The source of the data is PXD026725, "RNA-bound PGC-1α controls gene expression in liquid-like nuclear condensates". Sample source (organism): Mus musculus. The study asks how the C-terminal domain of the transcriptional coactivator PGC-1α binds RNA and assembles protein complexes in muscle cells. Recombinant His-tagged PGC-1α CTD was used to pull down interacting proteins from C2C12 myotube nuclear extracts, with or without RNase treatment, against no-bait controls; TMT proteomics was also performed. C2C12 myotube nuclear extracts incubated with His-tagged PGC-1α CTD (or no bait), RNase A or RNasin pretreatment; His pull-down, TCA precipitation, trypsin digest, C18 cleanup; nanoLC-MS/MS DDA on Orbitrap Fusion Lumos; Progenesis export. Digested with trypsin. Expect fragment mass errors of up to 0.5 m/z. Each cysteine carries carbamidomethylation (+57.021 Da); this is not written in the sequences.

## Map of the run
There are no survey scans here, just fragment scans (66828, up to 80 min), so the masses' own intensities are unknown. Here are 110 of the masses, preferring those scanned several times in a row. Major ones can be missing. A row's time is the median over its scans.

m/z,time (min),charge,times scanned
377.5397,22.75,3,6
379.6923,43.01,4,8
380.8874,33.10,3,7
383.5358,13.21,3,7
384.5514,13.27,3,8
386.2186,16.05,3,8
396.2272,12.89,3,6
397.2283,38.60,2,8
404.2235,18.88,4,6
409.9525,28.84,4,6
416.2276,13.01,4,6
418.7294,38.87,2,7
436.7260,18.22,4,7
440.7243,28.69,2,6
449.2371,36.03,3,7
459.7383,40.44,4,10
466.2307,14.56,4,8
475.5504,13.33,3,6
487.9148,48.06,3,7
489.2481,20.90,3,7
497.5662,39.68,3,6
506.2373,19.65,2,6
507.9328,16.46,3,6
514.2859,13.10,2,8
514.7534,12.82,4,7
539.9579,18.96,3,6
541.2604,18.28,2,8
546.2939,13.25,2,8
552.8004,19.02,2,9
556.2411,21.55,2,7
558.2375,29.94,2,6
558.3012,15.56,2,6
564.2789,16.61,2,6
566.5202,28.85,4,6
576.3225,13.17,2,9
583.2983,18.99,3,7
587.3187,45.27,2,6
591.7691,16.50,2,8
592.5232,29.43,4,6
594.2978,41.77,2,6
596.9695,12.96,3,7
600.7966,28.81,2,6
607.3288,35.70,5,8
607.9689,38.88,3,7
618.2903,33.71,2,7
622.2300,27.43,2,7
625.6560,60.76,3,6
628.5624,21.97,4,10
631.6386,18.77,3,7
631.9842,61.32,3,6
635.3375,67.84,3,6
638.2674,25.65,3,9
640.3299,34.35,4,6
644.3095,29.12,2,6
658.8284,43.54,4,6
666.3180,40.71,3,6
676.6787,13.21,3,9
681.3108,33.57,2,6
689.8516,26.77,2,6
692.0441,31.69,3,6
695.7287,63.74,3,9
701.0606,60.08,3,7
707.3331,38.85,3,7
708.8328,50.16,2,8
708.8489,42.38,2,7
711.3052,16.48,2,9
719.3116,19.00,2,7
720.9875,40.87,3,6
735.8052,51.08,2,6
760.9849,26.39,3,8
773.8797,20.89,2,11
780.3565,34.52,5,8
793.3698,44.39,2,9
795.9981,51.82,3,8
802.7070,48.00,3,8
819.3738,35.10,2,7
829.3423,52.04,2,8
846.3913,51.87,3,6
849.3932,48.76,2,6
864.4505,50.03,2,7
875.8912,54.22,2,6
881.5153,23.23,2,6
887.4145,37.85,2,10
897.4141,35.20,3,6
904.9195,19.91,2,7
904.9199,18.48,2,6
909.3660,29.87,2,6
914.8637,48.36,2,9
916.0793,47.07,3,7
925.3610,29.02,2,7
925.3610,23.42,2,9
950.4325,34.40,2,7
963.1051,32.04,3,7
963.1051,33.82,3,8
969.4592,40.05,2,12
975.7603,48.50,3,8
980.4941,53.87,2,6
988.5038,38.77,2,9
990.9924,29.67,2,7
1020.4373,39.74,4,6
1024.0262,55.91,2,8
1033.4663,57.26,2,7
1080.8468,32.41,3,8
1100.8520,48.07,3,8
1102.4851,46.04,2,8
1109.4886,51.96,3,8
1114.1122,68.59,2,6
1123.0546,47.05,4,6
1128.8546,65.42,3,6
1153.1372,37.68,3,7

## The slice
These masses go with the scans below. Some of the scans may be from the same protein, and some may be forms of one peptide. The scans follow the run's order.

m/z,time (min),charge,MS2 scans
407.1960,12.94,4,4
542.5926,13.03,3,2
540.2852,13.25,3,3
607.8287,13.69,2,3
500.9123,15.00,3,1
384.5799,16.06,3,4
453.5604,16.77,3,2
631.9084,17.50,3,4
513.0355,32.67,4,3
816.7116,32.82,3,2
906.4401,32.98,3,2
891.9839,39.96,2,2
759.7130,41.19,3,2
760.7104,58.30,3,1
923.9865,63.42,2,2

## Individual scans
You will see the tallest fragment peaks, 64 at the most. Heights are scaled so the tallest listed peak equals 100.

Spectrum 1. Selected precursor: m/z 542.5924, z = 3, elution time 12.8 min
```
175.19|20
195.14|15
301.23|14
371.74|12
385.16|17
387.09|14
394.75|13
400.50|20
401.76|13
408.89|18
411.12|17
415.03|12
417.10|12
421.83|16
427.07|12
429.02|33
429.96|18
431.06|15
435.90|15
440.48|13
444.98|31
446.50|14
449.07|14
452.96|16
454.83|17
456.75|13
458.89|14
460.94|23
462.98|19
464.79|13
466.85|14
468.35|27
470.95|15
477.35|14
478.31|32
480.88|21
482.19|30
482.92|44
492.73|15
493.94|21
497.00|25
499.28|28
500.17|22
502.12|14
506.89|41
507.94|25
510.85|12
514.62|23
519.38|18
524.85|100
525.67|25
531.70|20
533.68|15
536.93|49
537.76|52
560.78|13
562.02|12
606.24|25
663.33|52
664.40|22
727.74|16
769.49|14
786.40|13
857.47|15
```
ID: EREKPEGHGQSSER
Probability correct: 0.99
Competing matches: n/a
Peak labels:
m/z 175.19: y1
m/z 429.02: y8^2
m/z 478.31: y4
m/z 482.19: b8^2
m/z 493.94: y9^2
m/z 510.85: b9^2
m/z 536.93: precursor-H2O^3
m/z 606.24: y5 or y11^2
m/z 663.33: y6
m/z 664.40: y6 M+1
m/z 769.49: b6
m/z 857.47: y8

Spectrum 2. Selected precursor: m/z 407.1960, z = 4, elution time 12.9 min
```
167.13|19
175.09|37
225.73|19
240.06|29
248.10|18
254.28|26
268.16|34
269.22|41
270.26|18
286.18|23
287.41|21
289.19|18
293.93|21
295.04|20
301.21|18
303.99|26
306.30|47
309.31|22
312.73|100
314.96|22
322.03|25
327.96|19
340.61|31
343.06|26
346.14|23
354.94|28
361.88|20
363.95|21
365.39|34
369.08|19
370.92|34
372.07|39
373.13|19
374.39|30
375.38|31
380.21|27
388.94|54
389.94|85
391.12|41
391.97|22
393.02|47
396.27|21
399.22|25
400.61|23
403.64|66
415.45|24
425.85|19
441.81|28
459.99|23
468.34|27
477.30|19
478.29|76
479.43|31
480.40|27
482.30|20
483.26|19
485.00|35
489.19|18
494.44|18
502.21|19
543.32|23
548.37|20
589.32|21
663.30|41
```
The same neutral mass as scan 1, in a different charge state and at about the same time. The peaks in common include that scan's b8^2, y1, y4 and y6.
ID: EREKPEGHGQSSER
Probability correct: 0.99
Competing matches: n/a
Peak labels:
m/z 175.09: y1
m/z 286.18: b2
m/z 303.99: y2 or y5^2
m/z 400.61: y7^2
m/z 478.29: y4
m/z 479.43: y4 M+1
m/z 482.30: b8^2
m/z 543.32: b4
m/z 663.30: y6

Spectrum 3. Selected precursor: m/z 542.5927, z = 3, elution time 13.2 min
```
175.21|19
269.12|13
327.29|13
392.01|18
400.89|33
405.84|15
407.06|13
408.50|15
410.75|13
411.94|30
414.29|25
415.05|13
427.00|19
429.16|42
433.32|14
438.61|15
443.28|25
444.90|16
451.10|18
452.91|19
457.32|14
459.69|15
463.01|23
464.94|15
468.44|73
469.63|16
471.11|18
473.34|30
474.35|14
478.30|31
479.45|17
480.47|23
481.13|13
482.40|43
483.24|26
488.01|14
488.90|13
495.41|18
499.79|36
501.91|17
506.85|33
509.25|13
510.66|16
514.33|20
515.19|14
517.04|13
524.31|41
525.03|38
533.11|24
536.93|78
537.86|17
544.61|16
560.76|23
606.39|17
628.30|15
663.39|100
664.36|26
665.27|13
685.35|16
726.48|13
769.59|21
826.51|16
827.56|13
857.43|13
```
Same precursor as scan 1 and at about the same time. Recurring here: scan 1's b6, b8^2, y1, y4, y6, y8 and y8^2.
ID: EREKPEGHGQSSER
Probability correct: 0.99
Competing matches: n/a
Peak labels:
m/z 175.21: y1
m/z 400.89: y7^2
m/z 429.16: y8^2
m/z 473.34: b8-H2O^2
m/z 478.30: y4
m/z 482.40: b8^2
m/z 499.79: y13^3
m/z 536.93: precursor-H2O^3
m/z 606.39: y5 or y11^2
m/z 663.39: y6
m/z 664.36: y6 M+1
m/z 726.48: b13^2
m/z 769.59: b6
m/z 826.51: b7
m/z 857.43: y8

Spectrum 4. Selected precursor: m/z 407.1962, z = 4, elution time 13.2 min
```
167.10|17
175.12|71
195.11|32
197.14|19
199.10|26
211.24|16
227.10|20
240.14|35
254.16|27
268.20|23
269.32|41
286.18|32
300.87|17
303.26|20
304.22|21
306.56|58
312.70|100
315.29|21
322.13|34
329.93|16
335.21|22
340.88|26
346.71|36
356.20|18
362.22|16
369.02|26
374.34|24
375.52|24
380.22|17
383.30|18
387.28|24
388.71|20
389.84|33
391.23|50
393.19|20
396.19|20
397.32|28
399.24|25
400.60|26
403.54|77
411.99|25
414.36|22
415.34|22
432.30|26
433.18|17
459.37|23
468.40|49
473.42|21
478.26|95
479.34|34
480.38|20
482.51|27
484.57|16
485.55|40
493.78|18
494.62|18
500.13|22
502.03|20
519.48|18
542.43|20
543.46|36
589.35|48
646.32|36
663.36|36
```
Same neutral mass as scan 1, at another charge and at about the same time. The peaks in common include that scan's b8^2, y1, y4, y6 and y9^2.
ID: EREKPEGHGQSSER
Probability correct: 0.99
Competing matches: n/a
Peak labels:
m/z 175.12: y1
m/z 268.20: b2-H2O
m/z 286.18: b2
m/z 304.22: y2
m/z 322.13: b8^3
m/z 387.28: a3
m/z 391.23: y3
m/z 478.26: y4
m/z 479.34: y4 M+1
m/z 482.51: b8^2
m/z 493.78: y9^2
m/z 542.43: y10^2
m/z 543.46: b4
m/z 663.36: y6

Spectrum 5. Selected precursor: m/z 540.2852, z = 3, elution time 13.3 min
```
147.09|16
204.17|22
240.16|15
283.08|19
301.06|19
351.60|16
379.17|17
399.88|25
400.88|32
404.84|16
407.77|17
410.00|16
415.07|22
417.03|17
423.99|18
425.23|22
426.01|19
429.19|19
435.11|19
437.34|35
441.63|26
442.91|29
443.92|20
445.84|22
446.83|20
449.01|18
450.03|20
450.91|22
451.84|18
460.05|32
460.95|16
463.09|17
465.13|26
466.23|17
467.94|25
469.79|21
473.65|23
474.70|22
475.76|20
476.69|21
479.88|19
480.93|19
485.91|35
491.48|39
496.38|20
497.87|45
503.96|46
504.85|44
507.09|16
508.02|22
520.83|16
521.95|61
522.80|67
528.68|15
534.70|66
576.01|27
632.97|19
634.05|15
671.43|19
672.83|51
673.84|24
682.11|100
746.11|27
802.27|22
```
ID: KKPDSDTSQKASAAGK
Probability correct: 0.99
Competing matches: n/a
Peak labels:
m/z 147.09: y1
m/z 204.17: y2
m/z 240.16: b2-NH3
m/z 497.87: y15^3
m/z 534.70: precursor-H2O^3
m/z 576.01: y12^2
m/z 671.43: b6
m/z 672.83: b13^2
m/z 682.11: y14^2
m/z 746.11: y15^2

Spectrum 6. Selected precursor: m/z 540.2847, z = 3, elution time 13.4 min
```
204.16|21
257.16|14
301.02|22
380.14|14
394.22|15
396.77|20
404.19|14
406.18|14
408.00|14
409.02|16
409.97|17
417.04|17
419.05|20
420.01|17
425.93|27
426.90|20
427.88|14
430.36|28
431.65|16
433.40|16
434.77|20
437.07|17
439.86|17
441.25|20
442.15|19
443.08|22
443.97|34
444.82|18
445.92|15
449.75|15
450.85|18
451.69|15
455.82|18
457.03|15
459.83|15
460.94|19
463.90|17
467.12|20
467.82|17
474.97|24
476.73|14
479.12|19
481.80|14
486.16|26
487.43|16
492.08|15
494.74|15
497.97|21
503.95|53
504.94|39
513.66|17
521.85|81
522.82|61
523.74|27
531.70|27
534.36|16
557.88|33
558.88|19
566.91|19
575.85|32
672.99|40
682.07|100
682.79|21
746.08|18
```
The same precursor as scan 5 and at about the same time. The peaks in common include scan 5's b13^2, y2, y12^2, y14^2 and y15^2.
ID: KKPDSDTSQKASAAGK
Probability correct: 0.99
Competing matches: n/a
Peak labels:
m/z 204.16: y2
m/z 257.16: b2 or y3-H2O
m/z 430.36: b8^2
m/z 433.40: y5
m/z 474.97: y10^2
m/z 575.85: y12^2
m/z 672.99: b13^2
m/z 682.07: y14^2
m/z 746.08: y15^2

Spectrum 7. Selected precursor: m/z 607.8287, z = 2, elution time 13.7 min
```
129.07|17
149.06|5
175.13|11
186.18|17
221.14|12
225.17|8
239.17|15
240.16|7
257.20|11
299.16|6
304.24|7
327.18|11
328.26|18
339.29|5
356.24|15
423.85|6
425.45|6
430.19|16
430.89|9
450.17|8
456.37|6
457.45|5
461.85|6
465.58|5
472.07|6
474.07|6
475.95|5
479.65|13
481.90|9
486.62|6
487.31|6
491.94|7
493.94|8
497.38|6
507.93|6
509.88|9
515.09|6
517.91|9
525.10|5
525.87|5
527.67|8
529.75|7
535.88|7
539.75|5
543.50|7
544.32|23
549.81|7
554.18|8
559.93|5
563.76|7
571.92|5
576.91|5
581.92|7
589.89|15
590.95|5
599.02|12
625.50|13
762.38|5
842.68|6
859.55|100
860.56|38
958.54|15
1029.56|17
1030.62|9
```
ID: GKAVPSKNEER
Probability correct: 0.99
Competing matches: n/a
Peak labels:
m/z 175.13: y1
m/z 186.18: b2
m/z 239.17: b3-H2O
m/z 257.20: b3
m/z 304.24: y2
m/z 328.26: a4
m/z 339.29: b4-NH3
m/z 356.24: b4
m/z 430.19: y7^2
m/z 599.02: precursor-H2O^2
m/z 762.38: y6
m/z 859.55: y7
m/z 860.56: y7 M+1
m/z 958.54: y8
m/z 1029.56: y9
m/z 1030.62: y9 M+1

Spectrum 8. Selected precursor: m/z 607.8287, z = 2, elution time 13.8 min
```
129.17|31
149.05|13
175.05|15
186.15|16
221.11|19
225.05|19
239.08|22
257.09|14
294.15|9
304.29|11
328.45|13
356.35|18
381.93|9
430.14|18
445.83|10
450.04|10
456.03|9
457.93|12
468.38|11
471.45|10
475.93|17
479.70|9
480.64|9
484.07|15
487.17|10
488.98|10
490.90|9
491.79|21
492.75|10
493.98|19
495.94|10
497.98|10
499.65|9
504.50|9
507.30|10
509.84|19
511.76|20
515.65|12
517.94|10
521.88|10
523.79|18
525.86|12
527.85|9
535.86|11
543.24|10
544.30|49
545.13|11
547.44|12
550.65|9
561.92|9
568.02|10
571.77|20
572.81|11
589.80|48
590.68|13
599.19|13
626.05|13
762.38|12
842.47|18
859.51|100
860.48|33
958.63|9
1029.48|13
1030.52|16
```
The same precursor as scan 7 and at about the same time. Recurring here: scan 7's b3, b4, y1, y2, y6, y7, y8 and y9.
ID: GKAVPSKNEER
Probability correct: 0.99
Competing matches: n/a
Peak labels:
m/z 175.05: y1
m/z 186.15: b2
m/z 239.08: b3-H2O
m/z 257.09: b3
m/z 304.29: y2
m/z 356.35: b4
m/z 381.93: y6^2
m/z 479.70: y8^2
m/z 762.38: y6
m/z 859.51: y7
m/z 860.48: y7 M+1
m/z 958.63: y8
m/z 1029.48: y9

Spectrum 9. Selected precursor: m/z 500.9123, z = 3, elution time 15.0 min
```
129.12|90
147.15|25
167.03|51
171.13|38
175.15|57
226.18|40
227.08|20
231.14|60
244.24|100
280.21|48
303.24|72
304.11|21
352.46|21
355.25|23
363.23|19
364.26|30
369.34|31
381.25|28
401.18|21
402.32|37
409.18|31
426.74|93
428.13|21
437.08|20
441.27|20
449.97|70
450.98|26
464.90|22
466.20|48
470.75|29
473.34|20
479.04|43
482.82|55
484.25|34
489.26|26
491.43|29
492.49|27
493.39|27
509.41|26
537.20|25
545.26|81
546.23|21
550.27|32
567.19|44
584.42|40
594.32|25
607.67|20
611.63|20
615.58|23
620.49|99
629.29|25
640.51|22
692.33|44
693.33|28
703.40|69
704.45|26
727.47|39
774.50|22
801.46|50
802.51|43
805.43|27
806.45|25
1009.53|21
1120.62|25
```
ID: SRGEDTGASMKHPK
Probability correct: 0.99
Competing matches: n/a
Peak labels:
m/z 129.12: y1-H2O
m/z 147.15: y1
m/z 226.18: y2-H2O or b2-H2O
m/z 244.24: y2 or b2
m/z 352.46: b7^2
m/z 363.23: y3-H2O
m/z 364.26: y3-NH3 or y6^2
m/z 381.25: y3
m/z 401.18: y11^3
m/z 479.04: y9^2
m/z 491.43: y4-H2O
m/z 509.41: y4
m/z 545.26: b5
m/z 546.23: b5 M+1
m/z 620.49: b12-H2O^2 or y12-H2O^2
m/z 640.51: y5
m/z 703.40: b7
m/z 704.45: b7 M+1
m/z 727.47: y6
m/z 774.50: b8
m/z 1120.62: b11

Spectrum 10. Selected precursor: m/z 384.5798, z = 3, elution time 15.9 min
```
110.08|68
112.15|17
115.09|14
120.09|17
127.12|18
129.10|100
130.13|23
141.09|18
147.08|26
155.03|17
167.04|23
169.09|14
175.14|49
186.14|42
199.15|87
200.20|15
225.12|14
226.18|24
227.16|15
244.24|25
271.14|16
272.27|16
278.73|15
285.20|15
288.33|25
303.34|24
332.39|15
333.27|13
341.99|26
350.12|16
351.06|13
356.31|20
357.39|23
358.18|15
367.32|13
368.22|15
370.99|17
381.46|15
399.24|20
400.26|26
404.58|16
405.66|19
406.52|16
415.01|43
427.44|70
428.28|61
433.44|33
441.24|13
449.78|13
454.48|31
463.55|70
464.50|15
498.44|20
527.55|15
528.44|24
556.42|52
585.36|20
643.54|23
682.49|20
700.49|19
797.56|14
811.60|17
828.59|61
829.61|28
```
ID: LLPGKDRKPK
Probability correct: 0.99
Competing matches: n/a
Peak labels:
m/z 129.10: y1-H2O
m/z 147.08: y1
m/z 199.15: a2
m/z 226.18: y2-H2O
m/z 244.24: y2
m/z 415.01: y7^2
m/z 463.55: y8^2
m/z 528.44: y4
m/z 643.54: y5
m/z 828.59: y7
m/z 829.61: y7 M+1

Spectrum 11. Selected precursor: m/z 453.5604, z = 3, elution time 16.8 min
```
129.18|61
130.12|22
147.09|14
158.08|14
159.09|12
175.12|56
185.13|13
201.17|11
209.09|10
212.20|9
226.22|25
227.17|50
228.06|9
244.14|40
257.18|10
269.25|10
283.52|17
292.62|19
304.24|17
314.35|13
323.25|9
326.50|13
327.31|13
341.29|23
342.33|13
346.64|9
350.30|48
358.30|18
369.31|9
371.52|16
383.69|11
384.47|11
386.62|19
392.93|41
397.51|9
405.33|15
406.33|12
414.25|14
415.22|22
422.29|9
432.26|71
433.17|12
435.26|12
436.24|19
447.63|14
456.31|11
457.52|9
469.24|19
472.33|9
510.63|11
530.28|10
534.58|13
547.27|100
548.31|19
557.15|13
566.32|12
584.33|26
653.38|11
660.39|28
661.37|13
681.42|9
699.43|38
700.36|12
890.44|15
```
ID: SRPKDDLDQER
Probability correct: 0.99
Competing matches: n/a
Peak labels:
m/z 158.08: y1-NH3
m/z 175.12: y1
m/z 227.17: b2-NH3
m/z 244.14: b2
m/z 292.62: b5^2
m/z 304.24: y2
m/z 323.25: b3-H2O
m/z 341.29: b3 or b6-H2O^2
m/z 350.30: b6^2
m/z 414.25: y3-H2O
m/z 415.22: y3-NH3
m/z 432.26: y3
m/z 433.17: y3 M+1
m/z 447.63: precursor-H2O^3
m/z 469.24: b4
m/z 530.28: y4-NH3
m/z 547.27: y4
m/z 548.31: y4 M+1
m/z 566.32: b5-H2O
m/z 584.33: b5
m/z 660.39: y5
m/z 661.37: y5 M+1
m/z 699.43: b6
m/z 700.36: b6 M+1
m/z 890.44: y7

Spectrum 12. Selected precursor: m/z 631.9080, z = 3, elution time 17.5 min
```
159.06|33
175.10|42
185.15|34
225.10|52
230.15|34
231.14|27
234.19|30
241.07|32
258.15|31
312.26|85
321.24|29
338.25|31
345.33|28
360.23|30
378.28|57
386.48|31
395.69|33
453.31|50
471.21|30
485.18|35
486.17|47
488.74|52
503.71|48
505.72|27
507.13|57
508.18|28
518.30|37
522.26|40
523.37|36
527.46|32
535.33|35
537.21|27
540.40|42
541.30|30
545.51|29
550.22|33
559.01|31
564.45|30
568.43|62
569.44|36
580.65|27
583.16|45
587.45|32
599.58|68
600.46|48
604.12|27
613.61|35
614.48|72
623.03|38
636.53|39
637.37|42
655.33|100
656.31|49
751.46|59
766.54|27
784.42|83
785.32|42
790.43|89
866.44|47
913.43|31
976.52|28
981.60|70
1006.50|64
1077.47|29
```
ID: HSLDSDEEDDDEEGSSK
Probability correct: 0.99
Competing matches: n/a
Peak labels:
m/z 225.10: b2
m/z 234.19: y2
m/z 321.24: y3
m/z 338.25: b3
m/z 378.28: y4
m/z 453.31: b4
m/z 505.72: b9-H2O^2
m/z 540.40: b5
m/z 637.37: b6-H2O
m/z 655.33: b6
m/z 656.31: b6 M+1
m/z 751.46: y7
m/z 784.42: b7
m/z 785.32: b7 M+1
m/z 866.44: y8
m/z 913.43: b8
m/z 981.60: y9

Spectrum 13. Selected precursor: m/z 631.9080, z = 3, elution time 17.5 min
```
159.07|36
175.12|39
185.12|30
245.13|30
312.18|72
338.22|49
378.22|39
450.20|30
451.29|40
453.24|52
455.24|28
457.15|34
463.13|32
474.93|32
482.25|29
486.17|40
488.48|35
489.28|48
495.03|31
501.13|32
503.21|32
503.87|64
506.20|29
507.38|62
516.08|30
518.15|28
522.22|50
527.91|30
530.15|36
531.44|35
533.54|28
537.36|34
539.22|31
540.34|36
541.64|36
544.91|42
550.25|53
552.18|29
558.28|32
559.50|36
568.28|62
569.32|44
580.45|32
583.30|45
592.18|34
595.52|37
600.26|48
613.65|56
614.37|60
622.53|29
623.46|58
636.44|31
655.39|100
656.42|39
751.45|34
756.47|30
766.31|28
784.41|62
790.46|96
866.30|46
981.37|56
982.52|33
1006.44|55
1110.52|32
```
Same precursor as scan 12 and at about the same time. The peaks in common include that scan's b4, b5, b6, b7, y4, y7, y8 and y9.
ID: HSLDSDEEDDDEEGSSK
Probability correct: 0.99
Competing matches: n/a
Peak labels:
m/z 338.22: b3
m/z 378.22: y4
m/z 453.24: b4
m/z 457.15: b8^2
m/z 482.25: y9-H2O^2
m/z 507.38: y5
m/z 540.34: b5
m/z 636.44: y6
m/z 655.39: b6
m/z 656.42: b6 M+1
m/z 751.45: y7
m/z 756.47: a7
m/z 766.31: b7-H2O
m/z 784.41: b7
m/z 866.30: y8
m/z 981.37: y9
m/z 982.52: y9 M+1
m/z 1110.52: y10

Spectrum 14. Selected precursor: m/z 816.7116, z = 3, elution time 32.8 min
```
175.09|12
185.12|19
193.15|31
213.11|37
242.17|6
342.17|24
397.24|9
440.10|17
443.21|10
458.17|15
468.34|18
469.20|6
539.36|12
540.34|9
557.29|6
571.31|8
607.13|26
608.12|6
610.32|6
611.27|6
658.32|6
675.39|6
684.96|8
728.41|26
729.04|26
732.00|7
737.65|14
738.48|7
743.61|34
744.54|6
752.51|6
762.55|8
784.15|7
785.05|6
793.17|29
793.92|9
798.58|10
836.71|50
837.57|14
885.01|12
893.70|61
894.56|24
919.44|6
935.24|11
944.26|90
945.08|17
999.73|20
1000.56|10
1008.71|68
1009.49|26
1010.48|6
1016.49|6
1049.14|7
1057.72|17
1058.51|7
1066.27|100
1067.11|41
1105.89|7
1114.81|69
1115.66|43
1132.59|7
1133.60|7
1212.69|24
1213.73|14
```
ID: GYPDETNSESRPPQQSCVLQR
Probability correct: 0.99
Competing matches: n/a
Peak labels:
m/z 175.09: y1
m/z 193.15: a2
m/z 607.13: y10^2
m/z 675.39: y5
m/z 684.96: y11^2
m/z 728.41: y12^2
m/z 743.61: y19^3
m/z 762.55: y6
m/z 793.17: y13^2
m/z 836.71: y14^2
m/z 893.70: y15^2
m/z 944.26: y16^2
m/z 999.73: y17-H2O^2
m/z 1008.71: y17^2
m/z 1066.27: y18^2
m/z 1114.81: y19^2
m/z 1212.69: y10
m/z 1213.73: y10 M+1

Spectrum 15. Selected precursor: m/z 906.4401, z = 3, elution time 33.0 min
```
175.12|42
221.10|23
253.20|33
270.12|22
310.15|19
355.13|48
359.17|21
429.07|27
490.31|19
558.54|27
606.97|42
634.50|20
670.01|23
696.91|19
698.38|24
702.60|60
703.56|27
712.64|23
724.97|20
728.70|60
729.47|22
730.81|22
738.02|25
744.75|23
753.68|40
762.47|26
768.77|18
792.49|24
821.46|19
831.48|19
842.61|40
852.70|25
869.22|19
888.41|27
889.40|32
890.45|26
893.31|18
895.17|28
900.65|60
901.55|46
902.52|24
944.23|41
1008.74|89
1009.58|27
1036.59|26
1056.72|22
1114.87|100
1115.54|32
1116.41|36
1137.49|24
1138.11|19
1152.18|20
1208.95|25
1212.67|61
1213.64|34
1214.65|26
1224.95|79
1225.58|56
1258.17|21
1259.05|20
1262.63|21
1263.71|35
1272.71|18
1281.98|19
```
Relative to scan 14, this peptide measures about 269.19 Da heavier. The peaks in common include scan 14's y6, y10, y10^2, y12^2, y15^2, y16^2, y17^2 and y19^2.
ID: LRGYPDETNSESRPPQQSCVLQR
Probability correct: 0.99
Competing matches: n/a
Peak labels:
m/z 175.12: y1
m/z 253.20: b2-NH3
m/z 270.12: b2
m/z 310.15: b3-NH3
m/z 490.31: b4
m/z 606.97: y10^2
m/z 702.60: b6
m/z 703.56: b6 M+1
m/z 728.70: y12^2
m/z 753.68: b13^2
m/z 762.47: y6
m/z 831.48: b7
m/z 893.31: y15^2
m/z 900.65: precursor-H2O^3
m/z 944.23: y16^2
m/z 1008.74: y17^2
m/z 1114.87: y19^2
m/z 1115.54: y9
m/z 1212.67: y10
m/z 1213.64: y10 M+1
m/z 1224.95: y21^2
m/z 1262.63: b11

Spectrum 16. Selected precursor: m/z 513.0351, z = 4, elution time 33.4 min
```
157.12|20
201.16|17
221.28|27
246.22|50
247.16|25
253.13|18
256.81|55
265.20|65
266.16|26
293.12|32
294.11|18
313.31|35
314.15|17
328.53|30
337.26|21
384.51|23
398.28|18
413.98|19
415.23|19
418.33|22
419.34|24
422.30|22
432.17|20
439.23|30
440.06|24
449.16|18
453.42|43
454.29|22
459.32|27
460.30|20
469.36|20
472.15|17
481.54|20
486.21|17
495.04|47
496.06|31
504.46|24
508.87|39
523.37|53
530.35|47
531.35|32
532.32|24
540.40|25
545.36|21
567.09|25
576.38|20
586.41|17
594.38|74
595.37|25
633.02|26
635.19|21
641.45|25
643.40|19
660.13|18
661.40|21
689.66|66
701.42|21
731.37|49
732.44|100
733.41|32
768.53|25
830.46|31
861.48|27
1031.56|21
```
ID: WPQTASPWIRVVPWGIR
Probability correct: 0.90
Competing matches: n/a
Peak labels:
m/z 157.12: y1-H2O
m/z 328.53: y8^3
m/z 413.98: y7^2
m/z 508.87: precursor-H2O^4
m/z 641.45: y10^2

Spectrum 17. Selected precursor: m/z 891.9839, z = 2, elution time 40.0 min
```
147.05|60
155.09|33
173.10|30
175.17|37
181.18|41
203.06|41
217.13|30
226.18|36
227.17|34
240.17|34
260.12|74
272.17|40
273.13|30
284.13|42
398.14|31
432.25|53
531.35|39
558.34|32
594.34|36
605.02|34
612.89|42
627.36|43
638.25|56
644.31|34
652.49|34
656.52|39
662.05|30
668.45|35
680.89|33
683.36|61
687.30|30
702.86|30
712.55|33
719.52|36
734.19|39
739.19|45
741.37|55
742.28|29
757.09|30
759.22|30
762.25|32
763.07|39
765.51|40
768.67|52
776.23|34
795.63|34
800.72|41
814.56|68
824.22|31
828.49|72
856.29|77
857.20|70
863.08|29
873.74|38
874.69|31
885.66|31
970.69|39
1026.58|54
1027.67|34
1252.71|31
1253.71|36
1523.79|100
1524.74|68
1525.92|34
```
ID: IKREVDDLGPEVGDIK
Probability correct: 0.99
Competing matches: n/a
Peak labels:
m/z 147.05: y1
m/z 260.12: y2
m/z 398.14: b3
m/z 432.25: y4
m/z 531.35: y5
m/z 741.37: b6
m/z 742.28: b6 M+1
m/z 814.56: y8
m/z 856.29: b7
m/z 1026.58: b9
m/z 1027.67: b9 M+1
m/z 1252.71: b11
m/z 1523.79: b14
m/z 1524.74: b14 M+1

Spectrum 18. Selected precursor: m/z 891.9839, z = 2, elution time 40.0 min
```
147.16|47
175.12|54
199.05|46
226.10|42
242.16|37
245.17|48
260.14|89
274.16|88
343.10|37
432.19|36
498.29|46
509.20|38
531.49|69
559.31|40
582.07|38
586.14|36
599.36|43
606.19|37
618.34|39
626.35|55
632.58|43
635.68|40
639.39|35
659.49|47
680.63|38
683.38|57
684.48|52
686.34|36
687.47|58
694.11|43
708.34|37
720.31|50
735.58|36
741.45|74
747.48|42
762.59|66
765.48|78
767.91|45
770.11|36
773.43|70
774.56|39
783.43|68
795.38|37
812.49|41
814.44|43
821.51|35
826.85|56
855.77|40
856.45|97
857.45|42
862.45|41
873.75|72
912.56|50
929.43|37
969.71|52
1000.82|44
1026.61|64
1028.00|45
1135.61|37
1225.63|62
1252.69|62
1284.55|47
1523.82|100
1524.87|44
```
Same precursor as scan 17 and at about the same time. Recurring here: scan 17's b9, b11, b14, y1, y2, y4, y5 and y8.
ID: IKREVDDLGPEVGDIK
Probability correct: 0.99
Competing matches: n/a
Peak labels:
m/z 147.16: y1
m/z 242.16: b2
m/z 260.14: y2
m/z 432.19: y4
m/z 531.49: y5
m/z 626.35: b5
m/z 741.45: b6
m/z 814.44: y8
m/z 856.45: b7
m/z 857.45: b7 M+1
m/z 1026.61: b9
m/z 1252.69: b11
m/z 1523.82: b14
m/z 1524.87: b14 M+1

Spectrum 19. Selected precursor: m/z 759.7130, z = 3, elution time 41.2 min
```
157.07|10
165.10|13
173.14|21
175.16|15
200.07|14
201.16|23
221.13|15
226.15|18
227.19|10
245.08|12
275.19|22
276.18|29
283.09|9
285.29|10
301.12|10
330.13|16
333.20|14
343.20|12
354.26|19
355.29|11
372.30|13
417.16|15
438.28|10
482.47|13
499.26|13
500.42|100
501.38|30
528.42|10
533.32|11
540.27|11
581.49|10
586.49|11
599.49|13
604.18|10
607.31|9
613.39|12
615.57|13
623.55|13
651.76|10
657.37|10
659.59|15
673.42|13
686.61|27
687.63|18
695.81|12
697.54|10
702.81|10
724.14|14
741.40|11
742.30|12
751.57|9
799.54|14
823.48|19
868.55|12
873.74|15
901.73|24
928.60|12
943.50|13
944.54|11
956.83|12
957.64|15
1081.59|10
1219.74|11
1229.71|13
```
ID: VTFQGVGDEDGEDEISVPKKK
Probability correct: 0.99
Competing matches: n/a
Peak labels:
m/z 173.14: a2
m/z 201.16: b2
m/z 275.19: y2
m/z 500.42: y4
m/z 501.38: y4 M+1
m/z 533.32: b5
m/z 581.49: y5-H2O
m/z 599.49: y5
m/z 615.57: y11^2
m/z 686.61: y6
m/z 799.54: y7
m/z 823.48: y15^2
m/z 901.73: y17^2
m/z 928.60: y8
m/z 1229.71: y11

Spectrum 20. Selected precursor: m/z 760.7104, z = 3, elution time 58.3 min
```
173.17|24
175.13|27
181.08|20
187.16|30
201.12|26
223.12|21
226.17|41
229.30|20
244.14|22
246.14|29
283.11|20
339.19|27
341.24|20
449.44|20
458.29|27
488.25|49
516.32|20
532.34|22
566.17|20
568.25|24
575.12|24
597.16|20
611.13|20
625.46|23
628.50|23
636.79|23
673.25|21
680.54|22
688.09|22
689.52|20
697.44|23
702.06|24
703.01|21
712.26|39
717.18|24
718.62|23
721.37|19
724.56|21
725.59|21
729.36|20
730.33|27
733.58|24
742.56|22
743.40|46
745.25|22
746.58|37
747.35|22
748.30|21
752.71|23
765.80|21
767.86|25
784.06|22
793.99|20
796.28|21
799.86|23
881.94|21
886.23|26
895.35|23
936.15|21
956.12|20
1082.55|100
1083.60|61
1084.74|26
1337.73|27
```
ID: CLNSASNPVAALPVNFHPESR
Probability correct: 0.80
Competing matches: n/a
Peak labels:
m/z 175.13: y1
m/z 244.14: y2-H2O
m/z 246.14: a2
m/z 488.25: y4
m/z 625.46: y5 or y11-NH3^2
m/z 729.36: b7-H2O
m/z 730.33: b7-NH3
m/z 1082.55: y9
m/z 1083.60: y9 M+1
m/z 1337.73: y12

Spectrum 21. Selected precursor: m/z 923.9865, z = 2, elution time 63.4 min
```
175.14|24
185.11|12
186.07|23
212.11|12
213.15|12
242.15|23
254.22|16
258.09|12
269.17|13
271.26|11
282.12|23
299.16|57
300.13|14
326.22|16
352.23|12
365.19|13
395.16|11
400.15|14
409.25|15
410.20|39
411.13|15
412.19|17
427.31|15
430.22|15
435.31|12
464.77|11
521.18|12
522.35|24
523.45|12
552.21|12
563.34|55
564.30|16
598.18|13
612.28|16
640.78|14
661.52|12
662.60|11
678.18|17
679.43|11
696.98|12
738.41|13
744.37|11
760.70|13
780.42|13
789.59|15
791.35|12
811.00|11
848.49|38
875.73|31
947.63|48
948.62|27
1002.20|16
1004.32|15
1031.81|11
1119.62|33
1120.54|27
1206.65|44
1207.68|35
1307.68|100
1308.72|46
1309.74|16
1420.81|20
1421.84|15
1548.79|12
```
ID: QGLQLTSGDVGIDQFLR
Probability correct: 0.99
Competing matches: n/a
Peak labels:
m/z 175.14: y1
m/z 186.07: b2
m/z 271.26: a3 or y2-NH3
m/z 282.12: b3-NH3
m/z 299.16: b3
m/z 409.25: b4-H2O
m/z 410.20: b4-NH3
m/z 427.31: b4
m/z 435.31: y3
m/z 522.35: b5-H2O
m/z 563.34: y4
m/z 564.30: y4 M+1
m/z 791.35: y6
m/z 848.49: y7
m/z 947.63: y8
m/z 948.62: y8 M+1
m/z 1119.62: y10
m/z 1120.54: y10 M+1
m/z 1206.65: y11
m/z 1207.68: y11 M+1
m/z 1307.68: y12
m/z 1308.72: y12 M+1
m/z 1420.81: y13
m/z 1421.84: y13 M+1
m/z 1548.79: y14

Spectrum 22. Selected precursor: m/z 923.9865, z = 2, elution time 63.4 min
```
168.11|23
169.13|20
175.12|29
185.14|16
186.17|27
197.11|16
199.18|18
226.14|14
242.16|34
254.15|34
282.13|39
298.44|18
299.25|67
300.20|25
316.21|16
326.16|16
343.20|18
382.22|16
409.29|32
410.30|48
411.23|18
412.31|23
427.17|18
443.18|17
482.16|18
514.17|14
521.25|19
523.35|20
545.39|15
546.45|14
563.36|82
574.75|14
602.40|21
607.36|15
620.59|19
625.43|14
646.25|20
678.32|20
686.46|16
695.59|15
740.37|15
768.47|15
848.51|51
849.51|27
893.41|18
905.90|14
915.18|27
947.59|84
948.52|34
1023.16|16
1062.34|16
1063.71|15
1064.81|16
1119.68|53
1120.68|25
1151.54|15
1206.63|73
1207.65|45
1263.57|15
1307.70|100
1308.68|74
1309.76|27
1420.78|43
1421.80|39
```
The same precursor as scan 21 and at about the same time. Recurring here: that scan's y1, y4, y7, y8, y10, y11, y12 and y13.
ID: QGLQLTSGDVGIDQFLR
Probability correct: 0.99
Competing matches: n/a
Peak labels:
m/z 168.11: b2-H2O
m/z 175.12: y1
m/z 186.17: b2
m/z 282.13: b3-NH3
m/z 299.25: b3
m/z 409.29: b4-H2O
m/z 410.30: b4-NH3
m/z 411.23: b4-NH3 M+1
m/z 427.17: b4
m/z 523.35: b5-NH3
m/z 545.39: y4-H2O
m/z 563.36: y4
m/z 678.32: y5
m/z 768.47: b8-NH3
m/z 848.51: y7
m/z 849.51: y7 M+1
m/z 915.18: precursor-H2O^2
m/z 947.59: y8
m/z 948.52: y8 M+1
m/z 1119.68: y10
m/z 1120.68: y10 M+1
m/z 1206.63: y11
m/z 1207.65: y11 M+1
m/z 1307.70: y12
m/z 1308.68: y12 M+1
m/z 1420.78: y13
m/z 1421.80: y13 M+1

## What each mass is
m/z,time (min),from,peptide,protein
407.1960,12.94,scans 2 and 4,EREKPEGHGQSSER,Nsrp1
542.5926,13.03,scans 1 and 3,EREKPEGHGQSSER,Nsrp1
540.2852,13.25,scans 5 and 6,KKPDSDTSQKASAAGK,Asph
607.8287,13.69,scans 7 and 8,GKAVPSKNEER,Asph
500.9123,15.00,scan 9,SRGEDTGASMKHPK,Nsrp1
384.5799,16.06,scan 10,LLPGKDRKPK,Nsrp1
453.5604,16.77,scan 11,SRPKDDLDQER,Nsrp1
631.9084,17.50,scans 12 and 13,HSLDSDEEDDDEEGSSK,Cd2bp2
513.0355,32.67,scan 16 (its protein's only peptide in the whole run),WPQTASPWIRVVPWGIR,Lct (rests on one peptide)
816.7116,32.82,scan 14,GYPDETNSESRPPQQSCVLQR,Nsrp1
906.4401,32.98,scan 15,LRGYPDETNSESRPPQQSCVLQR,Nsrp1
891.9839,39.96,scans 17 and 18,IKREVDDLGPEVGDIK,Dhx15
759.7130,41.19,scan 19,VTFQGVGDEDGEDEISVPKKK,Cd2bp2
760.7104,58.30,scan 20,CLNSASNPVAALPVNFHPESR (uncertain),"Znf280d, if the peptide is right"
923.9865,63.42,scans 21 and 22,QGLQLTSGDVGIDQFLR,Znf280d

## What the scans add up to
- Scans 1, 2, 3, 4, 9, 10, 11, 14 and 15: 6 peptides of Nuclear speckle splicing regulatory protein 1 (Nsrp1, Q5NCR9). These scans cover residues 92-101, 213-235, 267-280, 422-435 and 446-456 of its 542 residues.
- Scans 5, 6, 7 and 8: 2 peptides of Aspartate-beta-hydroxylase (Asph, A2AL78). These scans cover residues 144-154 and 169-184 of its 245 residues.
- Scans 12, 13 and 19: 2 peptides of CD2 antigen cytoplasmic tail-binding protein 2 (Cd2bp2, Q9CWK3). These scans cover residues 6-26 and 45-61 of its 342 residues.